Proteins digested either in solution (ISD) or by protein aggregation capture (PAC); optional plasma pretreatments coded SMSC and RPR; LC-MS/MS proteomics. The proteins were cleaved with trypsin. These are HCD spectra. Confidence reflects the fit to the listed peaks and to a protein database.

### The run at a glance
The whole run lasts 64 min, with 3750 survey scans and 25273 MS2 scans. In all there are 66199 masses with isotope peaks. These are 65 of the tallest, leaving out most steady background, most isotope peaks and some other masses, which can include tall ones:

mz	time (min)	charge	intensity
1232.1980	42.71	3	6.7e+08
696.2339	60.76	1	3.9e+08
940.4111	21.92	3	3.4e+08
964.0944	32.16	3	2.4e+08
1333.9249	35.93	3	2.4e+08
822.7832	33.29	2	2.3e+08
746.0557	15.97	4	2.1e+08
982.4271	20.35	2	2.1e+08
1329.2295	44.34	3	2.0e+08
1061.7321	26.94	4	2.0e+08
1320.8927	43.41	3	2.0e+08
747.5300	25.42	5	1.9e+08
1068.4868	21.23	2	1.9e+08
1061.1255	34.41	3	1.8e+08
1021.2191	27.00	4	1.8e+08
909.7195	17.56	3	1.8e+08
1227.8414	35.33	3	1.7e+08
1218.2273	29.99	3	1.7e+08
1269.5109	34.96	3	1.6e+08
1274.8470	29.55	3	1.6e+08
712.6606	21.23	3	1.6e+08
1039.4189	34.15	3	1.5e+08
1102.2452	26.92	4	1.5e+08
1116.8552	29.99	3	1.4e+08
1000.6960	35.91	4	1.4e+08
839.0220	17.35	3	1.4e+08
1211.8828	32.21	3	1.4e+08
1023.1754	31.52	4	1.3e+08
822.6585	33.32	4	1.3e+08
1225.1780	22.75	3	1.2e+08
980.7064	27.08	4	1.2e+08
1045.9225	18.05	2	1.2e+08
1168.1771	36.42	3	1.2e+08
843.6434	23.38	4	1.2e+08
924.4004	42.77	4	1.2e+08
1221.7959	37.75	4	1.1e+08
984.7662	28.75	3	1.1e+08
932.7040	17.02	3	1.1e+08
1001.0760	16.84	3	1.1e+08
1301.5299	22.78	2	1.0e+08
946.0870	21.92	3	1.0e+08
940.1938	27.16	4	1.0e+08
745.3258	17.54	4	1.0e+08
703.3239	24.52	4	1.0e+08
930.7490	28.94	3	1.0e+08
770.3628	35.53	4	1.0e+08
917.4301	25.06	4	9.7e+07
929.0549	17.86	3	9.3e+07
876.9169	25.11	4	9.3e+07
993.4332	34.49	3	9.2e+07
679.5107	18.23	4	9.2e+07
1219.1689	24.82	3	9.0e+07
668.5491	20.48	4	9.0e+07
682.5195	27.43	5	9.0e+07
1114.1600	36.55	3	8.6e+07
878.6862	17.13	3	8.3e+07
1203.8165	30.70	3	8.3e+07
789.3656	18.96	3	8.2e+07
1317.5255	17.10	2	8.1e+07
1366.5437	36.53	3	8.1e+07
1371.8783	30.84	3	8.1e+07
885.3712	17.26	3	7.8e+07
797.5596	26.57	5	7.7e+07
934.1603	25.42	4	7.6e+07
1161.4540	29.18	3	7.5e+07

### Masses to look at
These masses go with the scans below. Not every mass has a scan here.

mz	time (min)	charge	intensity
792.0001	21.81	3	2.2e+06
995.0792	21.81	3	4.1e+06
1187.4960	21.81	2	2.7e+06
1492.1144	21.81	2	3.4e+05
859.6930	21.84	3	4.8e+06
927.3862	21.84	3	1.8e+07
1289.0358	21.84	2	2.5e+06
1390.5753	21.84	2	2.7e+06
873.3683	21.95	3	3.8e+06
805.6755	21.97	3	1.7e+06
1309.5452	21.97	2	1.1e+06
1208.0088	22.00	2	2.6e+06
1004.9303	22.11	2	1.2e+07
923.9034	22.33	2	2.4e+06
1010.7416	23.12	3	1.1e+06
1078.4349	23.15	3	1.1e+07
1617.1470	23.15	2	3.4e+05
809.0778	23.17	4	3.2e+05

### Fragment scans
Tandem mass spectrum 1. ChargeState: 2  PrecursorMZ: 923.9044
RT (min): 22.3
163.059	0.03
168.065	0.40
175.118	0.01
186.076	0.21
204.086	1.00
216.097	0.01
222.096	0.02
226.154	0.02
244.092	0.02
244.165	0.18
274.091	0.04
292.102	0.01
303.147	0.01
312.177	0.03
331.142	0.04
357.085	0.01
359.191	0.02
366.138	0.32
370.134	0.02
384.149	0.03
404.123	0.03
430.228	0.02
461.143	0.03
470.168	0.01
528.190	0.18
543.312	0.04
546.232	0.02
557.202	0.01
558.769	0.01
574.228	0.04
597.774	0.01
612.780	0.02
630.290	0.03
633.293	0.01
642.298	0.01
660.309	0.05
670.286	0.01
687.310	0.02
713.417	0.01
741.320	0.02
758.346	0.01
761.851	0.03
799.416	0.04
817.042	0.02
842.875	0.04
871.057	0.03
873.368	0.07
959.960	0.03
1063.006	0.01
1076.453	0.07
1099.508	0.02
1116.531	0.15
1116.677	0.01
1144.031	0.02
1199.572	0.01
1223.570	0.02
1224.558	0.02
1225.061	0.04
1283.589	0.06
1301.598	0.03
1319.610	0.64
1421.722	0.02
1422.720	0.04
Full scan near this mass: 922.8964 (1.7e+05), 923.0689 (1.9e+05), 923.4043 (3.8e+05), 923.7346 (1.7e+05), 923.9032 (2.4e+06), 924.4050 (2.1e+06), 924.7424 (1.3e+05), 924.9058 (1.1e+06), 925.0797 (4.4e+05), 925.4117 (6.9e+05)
What each peak is: 168.065 HexNAc-2H2O, 186.076 HexNAc-H2O, 204.086 HexNAc, 216.097 a2, 226.154 y2-H2O, 244.092 b2, 244.165 y2, 331.142 int C[+57.0215]GI, 359.191 y3, 366.138 HexHexNAc, 404.123 b3, 430.228 y4, 461.143 b4, 528.190 Hex2HexNAc, 543.312 y5, 546.232 a5, 557.202 b5-NH3, 558.769 Y0²⁺, 574.228 b5, 660.309 Y1²⁺, 670.286 b6-NH3, 687.310 b6, 713.417 y7, 741.320 b7-NH3, 758.346 b7, 761.851 Y2²⁺, 842.875 Y3²⁺, 873.368 b8, 1116.531 Y0, 1319.610 Y1
Sequence: NEC[+57.0215]GILADPK carrying about 730 Da of N-glycan of unsettled composition (confidence 0.90)

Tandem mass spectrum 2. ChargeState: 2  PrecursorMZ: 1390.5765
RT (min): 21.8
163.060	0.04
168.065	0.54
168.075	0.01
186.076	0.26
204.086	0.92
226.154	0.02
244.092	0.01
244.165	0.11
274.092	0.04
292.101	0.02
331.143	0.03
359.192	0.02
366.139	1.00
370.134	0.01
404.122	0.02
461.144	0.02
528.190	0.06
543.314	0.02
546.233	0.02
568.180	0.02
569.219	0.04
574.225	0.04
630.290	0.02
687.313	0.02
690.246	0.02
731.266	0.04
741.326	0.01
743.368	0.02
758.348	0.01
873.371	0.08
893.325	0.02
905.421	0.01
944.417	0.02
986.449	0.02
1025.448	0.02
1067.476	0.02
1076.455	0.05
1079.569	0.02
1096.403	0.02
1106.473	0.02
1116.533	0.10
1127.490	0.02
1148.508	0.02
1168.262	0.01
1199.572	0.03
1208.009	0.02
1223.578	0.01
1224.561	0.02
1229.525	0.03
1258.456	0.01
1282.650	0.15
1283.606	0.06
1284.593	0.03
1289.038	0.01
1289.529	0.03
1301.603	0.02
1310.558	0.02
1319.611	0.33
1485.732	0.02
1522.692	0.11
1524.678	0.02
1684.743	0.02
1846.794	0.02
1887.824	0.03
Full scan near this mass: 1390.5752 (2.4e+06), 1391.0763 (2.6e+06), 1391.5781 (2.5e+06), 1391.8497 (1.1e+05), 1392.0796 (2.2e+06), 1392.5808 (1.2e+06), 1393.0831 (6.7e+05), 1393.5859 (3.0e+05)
What each peak is: 168.065 HexNAc-2H2O, 186.076 HexNAc-H2O, 204.086 HexNAc, 226.154 y2-H2O, 244.092 b2, 244.165 y2, 331.143 int C[+57.0215]GI, 359.192 y3, 366.139 HexHexNAc, 404.122 b3, 461.144 b4, 528.190 Hex2HexNAc, 543.314 y5, 546.233 a5, 574.225 b5, 687.313 b6, 741.326 b7-NH3, 758.348 b7, 873.371 b8, 1116.533 Y0, 1319.611 Y1, 1522.692 Y2, 1684.743 Y3, 1846.794 Y4
Sequence: NEC[+57.0215]GILADPK plus an N-glycan near 1664 Da; its composition is open (confidence 0.90)

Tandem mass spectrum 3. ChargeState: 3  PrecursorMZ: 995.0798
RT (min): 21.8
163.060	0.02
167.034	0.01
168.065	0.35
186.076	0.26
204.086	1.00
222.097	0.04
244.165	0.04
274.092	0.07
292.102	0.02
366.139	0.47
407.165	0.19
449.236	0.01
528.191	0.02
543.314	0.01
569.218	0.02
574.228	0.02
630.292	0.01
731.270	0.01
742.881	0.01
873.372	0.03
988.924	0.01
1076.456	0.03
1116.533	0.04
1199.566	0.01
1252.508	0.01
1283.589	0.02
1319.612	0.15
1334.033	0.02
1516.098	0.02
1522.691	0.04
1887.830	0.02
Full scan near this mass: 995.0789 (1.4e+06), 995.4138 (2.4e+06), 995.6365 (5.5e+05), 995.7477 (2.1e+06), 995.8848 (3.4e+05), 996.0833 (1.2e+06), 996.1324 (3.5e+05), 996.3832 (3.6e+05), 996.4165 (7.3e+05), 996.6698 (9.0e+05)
What each peak is: 168.065 HexNAc-2H2O, 186.076 HexNAc-H2O, 204.086 HexNAc, 244.165 y2, 366.139 HexHexNAc, 528.191 Hex2HexNAc, 543.314 y5, 574.228 b5, 873.372 b8, 1116.533 Y0, 1319.612 Y1, 1522.691 Y2
Sequence: NEC[+57.0215]GILADPK plus an N-glycan near 1867 Da; its composition is open (confidence 0.90)

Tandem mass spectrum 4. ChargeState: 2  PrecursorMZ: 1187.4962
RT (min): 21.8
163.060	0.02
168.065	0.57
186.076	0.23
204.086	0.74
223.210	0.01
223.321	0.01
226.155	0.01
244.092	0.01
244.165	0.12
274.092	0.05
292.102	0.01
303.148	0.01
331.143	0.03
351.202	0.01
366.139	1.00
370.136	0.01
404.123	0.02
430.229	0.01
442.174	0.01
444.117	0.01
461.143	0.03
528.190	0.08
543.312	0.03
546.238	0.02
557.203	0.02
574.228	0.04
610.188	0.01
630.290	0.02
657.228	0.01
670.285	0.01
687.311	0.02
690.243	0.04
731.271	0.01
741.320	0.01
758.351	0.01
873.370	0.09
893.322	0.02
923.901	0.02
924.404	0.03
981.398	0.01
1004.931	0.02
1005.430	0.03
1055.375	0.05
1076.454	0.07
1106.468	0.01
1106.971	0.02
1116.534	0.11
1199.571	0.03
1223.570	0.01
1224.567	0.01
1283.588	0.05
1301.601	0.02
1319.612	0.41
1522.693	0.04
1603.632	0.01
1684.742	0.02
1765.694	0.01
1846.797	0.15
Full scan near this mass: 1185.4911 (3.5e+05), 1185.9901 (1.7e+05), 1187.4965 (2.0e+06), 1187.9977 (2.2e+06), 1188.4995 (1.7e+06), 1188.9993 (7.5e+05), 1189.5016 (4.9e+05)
What each peak is: 168.065 HexNAc-2H2O, 186.076 HexNAc-H2O, 204.086 HexNAc, 226.155 y2-H2O, 244.092 b2, 244.165 y2, 331.143 int C[+57.0215]GI, 366.139 HexHexNAc, 404.123 b3, 430.229 y4, 444.117 b4-NH3, 461.143 b4, 528.190 Hex2HexNAc, 543.312 y5, 557.203 b5-NH3, 574.228 b5, 670.285 b6-NH3, 687.311 b6, 741.320 b7-NH3, 758.351 b7, 873.370 b8, 923.901 Y4²⁺, 924.404 Y4²⁺ isotope, 1004.931 Y5²⁺, 1005.430 Y5²⁺ isotope, 1116.534 Y0, 1319.612 Y1, 1522.693 Y2, 1684.742 Y3, 1846.797 Y4
Sequence: NEC[+57.0215]GILADPK with an N-glycan of about 1257 Da, composition not settled (confidence 0.90)

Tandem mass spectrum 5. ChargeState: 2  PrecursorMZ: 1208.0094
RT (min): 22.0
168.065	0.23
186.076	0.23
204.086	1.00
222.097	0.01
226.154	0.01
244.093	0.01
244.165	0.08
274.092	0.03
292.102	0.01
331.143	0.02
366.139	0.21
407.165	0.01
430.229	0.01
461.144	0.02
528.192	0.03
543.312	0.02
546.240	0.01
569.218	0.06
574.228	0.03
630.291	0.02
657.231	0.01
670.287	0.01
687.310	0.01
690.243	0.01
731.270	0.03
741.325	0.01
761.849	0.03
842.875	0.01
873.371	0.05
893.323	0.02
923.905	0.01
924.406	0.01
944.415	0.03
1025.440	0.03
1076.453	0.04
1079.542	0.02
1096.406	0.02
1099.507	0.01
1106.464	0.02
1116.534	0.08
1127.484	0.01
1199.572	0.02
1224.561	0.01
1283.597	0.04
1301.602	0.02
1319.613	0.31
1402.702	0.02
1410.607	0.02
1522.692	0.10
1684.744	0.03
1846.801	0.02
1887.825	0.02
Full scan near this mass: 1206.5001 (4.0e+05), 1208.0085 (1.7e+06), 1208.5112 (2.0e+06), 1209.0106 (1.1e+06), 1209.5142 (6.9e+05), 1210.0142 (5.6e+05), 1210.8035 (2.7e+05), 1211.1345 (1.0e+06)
What each peak is: 168.065 HexNAc-2H2O, 186.076 HexNAc-H2O, 204.086 HexNAc, 226.154 y2-H2O, 244.093 b2, 244.165 y2, 331.143 int C[+57.0215]GI, 366.139 HexHexNAc, 430.229 y4, 461.144 b4, 528.192 Hex2HexNAc, 543.312 y5, 574.228 b5, 670.287 b6-NH3, 687.310 b6, 741.325 b7-NH3, 761.849 Y2²⁺, 842.875 Y3²⁺, 873.371 b8, 923.905 Y4²⁺, 924.406 Y4²⁺ isotope, 1116.534 Y0, 1319.613 Y1, 1522.692 Y2, 1684.744 Y3, 1846.801 Y4
Sequence: NEC[+57.0215]GILADPK plus an N-glycan near 1298 Da; its composition is open (confidence 0.90)

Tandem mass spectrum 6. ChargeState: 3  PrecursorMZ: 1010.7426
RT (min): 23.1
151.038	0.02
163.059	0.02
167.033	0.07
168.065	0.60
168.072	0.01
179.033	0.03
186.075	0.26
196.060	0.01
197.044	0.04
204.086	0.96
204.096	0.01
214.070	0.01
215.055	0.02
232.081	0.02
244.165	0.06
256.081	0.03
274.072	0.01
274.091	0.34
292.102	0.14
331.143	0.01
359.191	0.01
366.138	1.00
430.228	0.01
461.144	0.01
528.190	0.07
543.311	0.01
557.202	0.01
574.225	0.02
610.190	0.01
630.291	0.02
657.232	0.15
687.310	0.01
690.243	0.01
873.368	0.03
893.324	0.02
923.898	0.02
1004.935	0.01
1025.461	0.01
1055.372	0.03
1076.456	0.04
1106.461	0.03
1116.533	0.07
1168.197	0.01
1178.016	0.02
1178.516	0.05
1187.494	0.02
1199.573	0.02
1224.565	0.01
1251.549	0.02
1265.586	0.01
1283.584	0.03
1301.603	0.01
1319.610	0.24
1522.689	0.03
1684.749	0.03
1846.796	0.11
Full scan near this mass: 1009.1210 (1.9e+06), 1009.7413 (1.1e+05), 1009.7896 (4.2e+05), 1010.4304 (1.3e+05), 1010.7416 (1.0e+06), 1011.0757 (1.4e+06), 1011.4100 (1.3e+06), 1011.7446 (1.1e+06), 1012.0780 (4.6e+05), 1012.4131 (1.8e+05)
What each peak is: 168.065 HexNAc-2H2O, 186.075 HexNAc-H2O, 204.086 HexNAc, 244.165 y2, 274.091 NeuAc-H2O, 292.102 NeuAc, 331.143 int C[+57.0215]GI, 359.191 y3, 366.138 HexHexNAc, 430.228 y4, 461.144 b4, 528.190 Hex2HexNAc, 543.311 y5, 557.202 b5-NH3, 574.225 b5, 657.232 HexHexNAcNeuAc, 687.310 b6, 873.368 b8, 923.898 Y4²⁺, 1004.935 Y5²⁺, 1116.533 Y0, 1319.610 Y1, 1522.689 Y2, 1684.749 Y3, 1846.796 Y4
Sequence: N[+1913.6770]EC[+57.0215]GILADPK (confidence 0.90)

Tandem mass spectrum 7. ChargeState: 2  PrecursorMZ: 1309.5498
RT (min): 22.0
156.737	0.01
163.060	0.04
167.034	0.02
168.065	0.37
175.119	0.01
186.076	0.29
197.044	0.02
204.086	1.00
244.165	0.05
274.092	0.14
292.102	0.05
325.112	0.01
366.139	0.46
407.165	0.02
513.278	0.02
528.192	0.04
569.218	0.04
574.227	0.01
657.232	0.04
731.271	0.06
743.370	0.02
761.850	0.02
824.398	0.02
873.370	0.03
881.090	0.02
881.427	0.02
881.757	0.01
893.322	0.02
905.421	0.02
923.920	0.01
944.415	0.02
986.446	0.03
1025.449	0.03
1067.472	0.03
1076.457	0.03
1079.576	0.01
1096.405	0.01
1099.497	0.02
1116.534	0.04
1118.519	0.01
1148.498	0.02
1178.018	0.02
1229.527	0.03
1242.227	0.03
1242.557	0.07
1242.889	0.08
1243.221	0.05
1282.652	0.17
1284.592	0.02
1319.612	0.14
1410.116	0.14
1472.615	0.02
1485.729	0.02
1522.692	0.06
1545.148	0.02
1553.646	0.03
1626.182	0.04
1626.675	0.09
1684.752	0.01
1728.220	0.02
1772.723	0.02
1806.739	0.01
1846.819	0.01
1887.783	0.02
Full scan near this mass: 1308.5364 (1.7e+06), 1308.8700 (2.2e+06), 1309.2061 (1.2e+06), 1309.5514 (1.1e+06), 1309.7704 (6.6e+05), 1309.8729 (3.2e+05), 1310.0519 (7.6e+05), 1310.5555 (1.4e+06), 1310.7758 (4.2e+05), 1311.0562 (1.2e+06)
What each peak is: 168.065 HexNAc-2H2O, 186.076 HexNAc-H2O, 204.086 HexNAc, 244.165 y2, 366.139 HexHexNAc, 528.192 Hex2HexNAc, 574.227 b5, 761.850 Y2²⁺, 873.370 b8, 923.920 Y4²⁺, 1116.534 Y0, 1319.612 Y1, 1522.692 Y2, 1684.752 Y3, 1846.819 Y4
Sequence: NEC[+57.0215]GILADPK with an N-glycan of about 1502 Da, composition not settled (confidence 0.90)

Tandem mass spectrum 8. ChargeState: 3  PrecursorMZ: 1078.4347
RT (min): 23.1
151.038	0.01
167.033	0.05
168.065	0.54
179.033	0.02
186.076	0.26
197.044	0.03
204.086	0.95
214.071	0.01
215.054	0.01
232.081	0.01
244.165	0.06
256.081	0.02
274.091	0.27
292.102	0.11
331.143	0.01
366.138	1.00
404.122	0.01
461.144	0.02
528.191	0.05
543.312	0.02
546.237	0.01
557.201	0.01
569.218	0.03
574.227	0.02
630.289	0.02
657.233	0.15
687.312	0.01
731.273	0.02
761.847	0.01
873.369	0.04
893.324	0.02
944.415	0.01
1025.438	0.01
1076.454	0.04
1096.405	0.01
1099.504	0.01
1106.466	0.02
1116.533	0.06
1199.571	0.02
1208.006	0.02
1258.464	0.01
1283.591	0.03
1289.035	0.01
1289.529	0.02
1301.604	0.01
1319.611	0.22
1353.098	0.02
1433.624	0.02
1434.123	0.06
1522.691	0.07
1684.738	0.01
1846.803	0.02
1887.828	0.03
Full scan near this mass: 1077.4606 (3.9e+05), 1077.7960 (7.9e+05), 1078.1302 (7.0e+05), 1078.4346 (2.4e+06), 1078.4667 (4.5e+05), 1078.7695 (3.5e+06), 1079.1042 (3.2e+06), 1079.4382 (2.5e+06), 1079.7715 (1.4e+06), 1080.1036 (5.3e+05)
What each peak is: 168.065 HexNAc-2H2O, 186.076 HexNAc-H2O, 204.086 HexNAc, 244.165 y2, 274.091 NeuAc-H2O, 292.102 NeuAc, 331.143 int C[+57.0215]GI, 366.138 HexHexNAc, 404.122 b3, 461.144 b4, 528.191 Hex2HexNAc, 543.312 y5, 557.201 b5-NH3, 574.227 b5, 657.233 HexHexNAcNeuAc, 687.312 b6, 761.847 Y2²⁺, 873.369 b8, 1116.533 Y0, 1319.611 Y1, 1522.691 Y2, 1684.738 Y3, 1846.803 Y4
Sequence: N[+2116.7564]EC[+57.0215]GILADPK (confidence 0.90)

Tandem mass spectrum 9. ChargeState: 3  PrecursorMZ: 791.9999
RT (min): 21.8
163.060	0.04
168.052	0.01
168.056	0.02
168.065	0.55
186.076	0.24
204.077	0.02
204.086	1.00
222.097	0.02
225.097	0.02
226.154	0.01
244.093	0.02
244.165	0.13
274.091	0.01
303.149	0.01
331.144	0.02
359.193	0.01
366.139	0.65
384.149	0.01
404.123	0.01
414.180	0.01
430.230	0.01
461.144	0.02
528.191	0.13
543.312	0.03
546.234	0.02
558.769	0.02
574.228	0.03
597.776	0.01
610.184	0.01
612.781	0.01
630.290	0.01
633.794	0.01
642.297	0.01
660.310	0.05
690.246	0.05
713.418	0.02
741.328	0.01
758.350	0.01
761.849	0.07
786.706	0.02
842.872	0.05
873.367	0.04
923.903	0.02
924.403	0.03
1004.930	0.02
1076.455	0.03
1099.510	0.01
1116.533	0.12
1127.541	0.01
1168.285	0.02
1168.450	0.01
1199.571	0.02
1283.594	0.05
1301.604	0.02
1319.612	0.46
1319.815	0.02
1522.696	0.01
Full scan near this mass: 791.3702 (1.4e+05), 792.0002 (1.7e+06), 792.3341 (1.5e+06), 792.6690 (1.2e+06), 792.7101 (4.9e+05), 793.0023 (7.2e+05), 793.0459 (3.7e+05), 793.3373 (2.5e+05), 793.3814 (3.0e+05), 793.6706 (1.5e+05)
What each peak is: 168.065 HexNAc-2H2O, 186.076 HexNAc-H2O, 204.086 HexNAc, 226.154 y2-H2O, 244.093 b2, 244.165 y2, 331.144 int C[+57.0215]GI, 359.193 y3, 366.139 HexHexNAc, 404.123 b3, 430.230 y4, 461.144 b4, 528.191 Hex2HexNAc, 543.312 y5, 546.234 a5, 558.769 Y0²⁺, 574.228 b5, 660.310 Y1²⁺, 713.418 y7, 741.328 b7-NH3, 758.350 b7, 761.849 Y2²⁺, 842.872 Y3²⁺, 923.903 Y4²⁺, 924.403 Y4²⁺ isotope, 1004.930 Y5²⁺, 1116.533 Y0, 1319.612 Y1, 1522.696 Y2
Sequence: N[+1257.4494]EC[+57.0215]GILADPK (confidence 0.90)

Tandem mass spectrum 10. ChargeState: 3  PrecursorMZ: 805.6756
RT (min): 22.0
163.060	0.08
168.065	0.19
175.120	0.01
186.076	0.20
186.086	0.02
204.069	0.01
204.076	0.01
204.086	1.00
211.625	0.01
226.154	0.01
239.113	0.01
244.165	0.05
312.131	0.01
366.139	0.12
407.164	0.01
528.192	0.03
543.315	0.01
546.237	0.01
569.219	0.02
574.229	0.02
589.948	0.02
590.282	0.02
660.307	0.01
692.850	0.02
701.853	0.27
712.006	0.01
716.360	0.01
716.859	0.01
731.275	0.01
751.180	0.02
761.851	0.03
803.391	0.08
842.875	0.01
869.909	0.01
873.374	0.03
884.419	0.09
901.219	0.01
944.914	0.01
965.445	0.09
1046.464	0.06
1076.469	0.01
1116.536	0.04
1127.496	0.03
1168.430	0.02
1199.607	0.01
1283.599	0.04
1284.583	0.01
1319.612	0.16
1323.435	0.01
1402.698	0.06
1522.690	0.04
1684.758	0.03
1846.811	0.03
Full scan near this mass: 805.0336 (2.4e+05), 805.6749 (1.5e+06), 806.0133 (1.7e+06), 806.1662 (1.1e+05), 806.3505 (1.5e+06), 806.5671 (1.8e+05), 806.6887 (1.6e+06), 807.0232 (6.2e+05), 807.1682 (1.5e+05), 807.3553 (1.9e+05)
What each peak is: 168.065 HexNAc-2H2O, 186.076 HexNAc-H2O, 204.086 HexNAc, 226.154 y2-H2O, 244.165 y2, 366.139 HexHexNAc, 528.192 Hex2HexNAc, 543.315 y5, 546.237 a5, 574.229 b5, 660.307 Y1²⁺, 761.851 Y2²⁺, 842.875 Y3²⁺, 873.374 b8, 1116.536 Y0, 1319.612 Y1, 1522.690 Y2, 1684.758 Y3, 1846.811 Y4
Sequence: N[+1298.4760]EC[+57.0215]GILADPK (confidence 0.90)

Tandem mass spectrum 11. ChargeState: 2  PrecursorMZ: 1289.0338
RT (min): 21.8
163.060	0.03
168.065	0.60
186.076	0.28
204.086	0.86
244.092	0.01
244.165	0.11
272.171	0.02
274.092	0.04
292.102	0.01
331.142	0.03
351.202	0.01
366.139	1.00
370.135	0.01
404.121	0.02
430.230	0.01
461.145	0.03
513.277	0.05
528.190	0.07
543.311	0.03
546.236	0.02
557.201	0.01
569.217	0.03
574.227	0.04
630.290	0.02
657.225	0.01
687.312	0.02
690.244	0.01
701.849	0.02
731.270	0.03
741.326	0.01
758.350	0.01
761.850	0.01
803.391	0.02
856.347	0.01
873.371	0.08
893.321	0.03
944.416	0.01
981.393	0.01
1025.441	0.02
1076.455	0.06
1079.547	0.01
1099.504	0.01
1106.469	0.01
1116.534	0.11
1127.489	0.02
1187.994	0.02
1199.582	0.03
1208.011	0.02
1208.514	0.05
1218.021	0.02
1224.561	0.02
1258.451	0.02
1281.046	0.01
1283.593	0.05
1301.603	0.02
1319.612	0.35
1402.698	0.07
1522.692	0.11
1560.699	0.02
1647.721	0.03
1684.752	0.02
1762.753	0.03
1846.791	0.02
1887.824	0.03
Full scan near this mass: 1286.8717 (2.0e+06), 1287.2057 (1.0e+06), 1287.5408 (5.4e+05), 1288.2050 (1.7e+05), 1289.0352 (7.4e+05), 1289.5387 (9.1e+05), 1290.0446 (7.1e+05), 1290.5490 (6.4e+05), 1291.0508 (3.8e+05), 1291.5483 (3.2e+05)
What each peak is: 168.065 HexNAc-2H2O, 186.076 HexNAc-H2O, 204.086 HexNAc, 244.092 b2, 244.165 y2, 331.142 int C[+57.0215]GI, 366.139 HexHexNAc, 404.121 b3, 430.230 y4, 461.145 b4, 528.190 Hex2HexNAc, 543.311 y5, 546.236 a5, 557.201 b5-NH3, 574.227 b5, 687.312 b6, 741.326 b7-NH3, 758.350 b7, 761.850 Y2²⁺, 856.347 b8-NH3, 873.371 b8, 1116.534 Y0, 1319.612 Y1, 1522.692 Y2, 1684.752 Y3, 1846.791 Y4
Sequence: NEC[+57.0215]GILADPK plus an N-glycan near 1461 Da; its composition is open (confidence 0.90)

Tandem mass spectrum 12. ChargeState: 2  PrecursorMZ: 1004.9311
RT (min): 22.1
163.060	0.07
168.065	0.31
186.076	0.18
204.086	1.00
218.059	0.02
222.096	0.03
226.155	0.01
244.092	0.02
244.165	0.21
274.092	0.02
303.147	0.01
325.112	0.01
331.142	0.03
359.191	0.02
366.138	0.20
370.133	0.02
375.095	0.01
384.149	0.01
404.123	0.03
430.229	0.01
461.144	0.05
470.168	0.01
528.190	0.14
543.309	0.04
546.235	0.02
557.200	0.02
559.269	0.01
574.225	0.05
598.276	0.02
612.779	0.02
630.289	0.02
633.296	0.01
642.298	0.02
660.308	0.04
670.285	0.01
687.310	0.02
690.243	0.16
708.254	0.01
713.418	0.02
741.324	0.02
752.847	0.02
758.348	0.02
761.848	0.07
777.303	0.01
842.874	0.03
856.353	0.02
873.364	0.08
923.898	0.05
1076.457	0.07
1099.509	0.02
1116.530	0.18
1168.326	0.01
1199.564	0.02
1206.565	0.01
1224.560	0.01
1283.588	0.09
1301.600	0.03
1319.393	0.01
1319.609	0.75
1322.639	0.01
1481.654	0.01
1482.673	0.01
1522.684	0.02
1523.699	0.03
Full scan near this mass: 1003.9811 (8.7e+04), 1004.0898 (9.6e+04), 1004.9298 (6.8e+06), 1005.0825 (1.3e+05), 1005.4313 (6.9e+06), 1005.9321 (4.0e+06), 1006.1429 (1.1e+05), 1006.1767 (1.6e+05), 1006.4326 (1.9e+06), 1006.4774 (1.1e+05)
What each peak is: 168.065 HexNAc-2H2O, 186.076 HexNAc-H2O, 204.086 HexNAc, 218.059 int C[+57.0215]G, 226.155 y2-H2O, 244.092 b2, 244.165 y2, 331.142 int C[+57.0215]GI, 359.191 y3, 366.138 HexHexNAc, 404.123 b3, 430.229 y4, 461.144 b4, 528.190 Hex2HexNAc, 543.309 y5, 546.235 a5, 557.200 b5-NH3, 574.225 b5, 660.308 Y1²⁺, 670.285 b6-NH3, 687.310 b6, 713.418 y7, 741.324 b7-NH3, 758.348 b7, 761.848 Y2²⁺, 842.874 Y3²⁺, 856.353 b8-NH3, 923.898 Y4²⁺, 1116.530 Y0, 1319.609 Y1, 1522.684 Y2, 1523.699 Y2 isotope
Sequence: N[+892.3172]EC[+57.0215]GILADPK (confidence 0.90)

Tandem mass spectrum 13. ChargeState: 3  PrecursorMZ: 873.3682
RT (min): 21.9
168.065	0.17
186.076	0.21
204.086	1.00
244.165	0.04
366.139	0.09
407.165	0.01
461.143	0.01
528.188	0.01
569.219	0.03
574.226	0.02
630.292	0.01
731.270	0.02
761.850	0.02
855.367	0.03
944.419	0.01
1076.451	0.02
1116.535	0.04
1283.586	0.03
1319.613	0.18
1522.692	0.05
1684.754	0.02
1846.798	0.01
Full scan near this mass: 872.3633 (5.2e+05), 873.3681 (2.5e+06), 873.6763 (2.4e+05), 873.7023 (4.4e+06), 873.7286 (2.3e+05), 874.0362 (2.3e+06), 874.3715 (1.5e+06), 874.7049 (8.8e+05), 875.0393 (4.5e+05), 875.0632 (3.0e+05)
What each peak is: 168.065 HexNAc-2H2O, 186.076 HexNAc-H2O, 204.086 HexNAc, 244.165 y2, 366.139 HexHexNAc, 461.143 b4, 528.188 Hex2HexNAc, 574.226 b5, 761.850 Y2²⁺, 855.367 b8-H2O, 1116.535 Y0, 1319.613 Y1, 1522.692 Y2, 1684.754 Y3, 1846.798 Y4
Sequence: N[+1501.5553]EC[+57.0215]GILADPK (confidence 0.90)

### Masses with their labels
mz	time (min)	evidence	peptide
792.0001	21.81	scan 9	N[+1257.4494]EC[+57.0215]GILADPK
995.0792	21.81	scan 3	NEC[+57.0215]GILADPK carrying about 1867 Da of N-glycan of unsettled composition
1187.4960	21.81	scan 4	NEC[+57.0215]GILADPK plus an N-glycan near 1257 Da; its composition is open
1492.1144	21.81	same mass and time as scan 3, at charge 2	NEC[+57.0215]GILADPK with an N-glycan of about 1867 Da, composition not settled
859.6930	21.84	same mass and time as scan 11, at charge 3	NEC[+57.0215]GILADPK carrying about 1461 Da of N-glycan of unsettled composition
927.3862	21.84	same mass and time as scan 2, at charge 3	NEC[+57.0215]GILADPK plus an N-glycan near 1664 Da; its composition is open
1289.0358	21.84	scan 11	NEC[+57.0215]GILADPK, glycosylated (about 1461 Da of glycan, composition uncertain)
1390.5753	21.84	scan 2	NEC[+57.0215]GILADPK, glycosylated (about 1664 Da of glycan, composition uncertain)
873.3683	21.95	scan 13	N[+1501.5553]EC[+57.0215]GILADPK
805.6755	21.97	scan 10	N[+1298.4760]EC[+57.0215]GILADPK
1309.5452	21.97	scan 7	NEC[+57.0215]GILADPK plus an N-glycan near 1502 Da; its composition is open
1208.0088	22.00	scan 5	NEC[+57.0215]GILADPK plus an N-glycan near 1298 Da; its composition is open
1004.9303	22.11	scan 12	N[+892.3172]EC[+57.0215]GILADPK
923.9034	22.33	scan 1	NEC[+57.0215]GILADPK with an N-glycan of about 730 Da, composition not settled
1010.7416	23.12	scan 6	N[+1913.6770]EC[+57.0215]GILADPK
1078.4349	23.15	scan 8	N[+2116.7564]EC[+57.0215]GILADPK
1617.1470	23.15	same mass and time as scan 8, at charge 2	N[+2116.7564]EC[+57.0215]GILADPK
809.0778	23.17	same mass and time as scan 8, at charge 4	N[+2116.7564]EC[+57.0215]GILADPK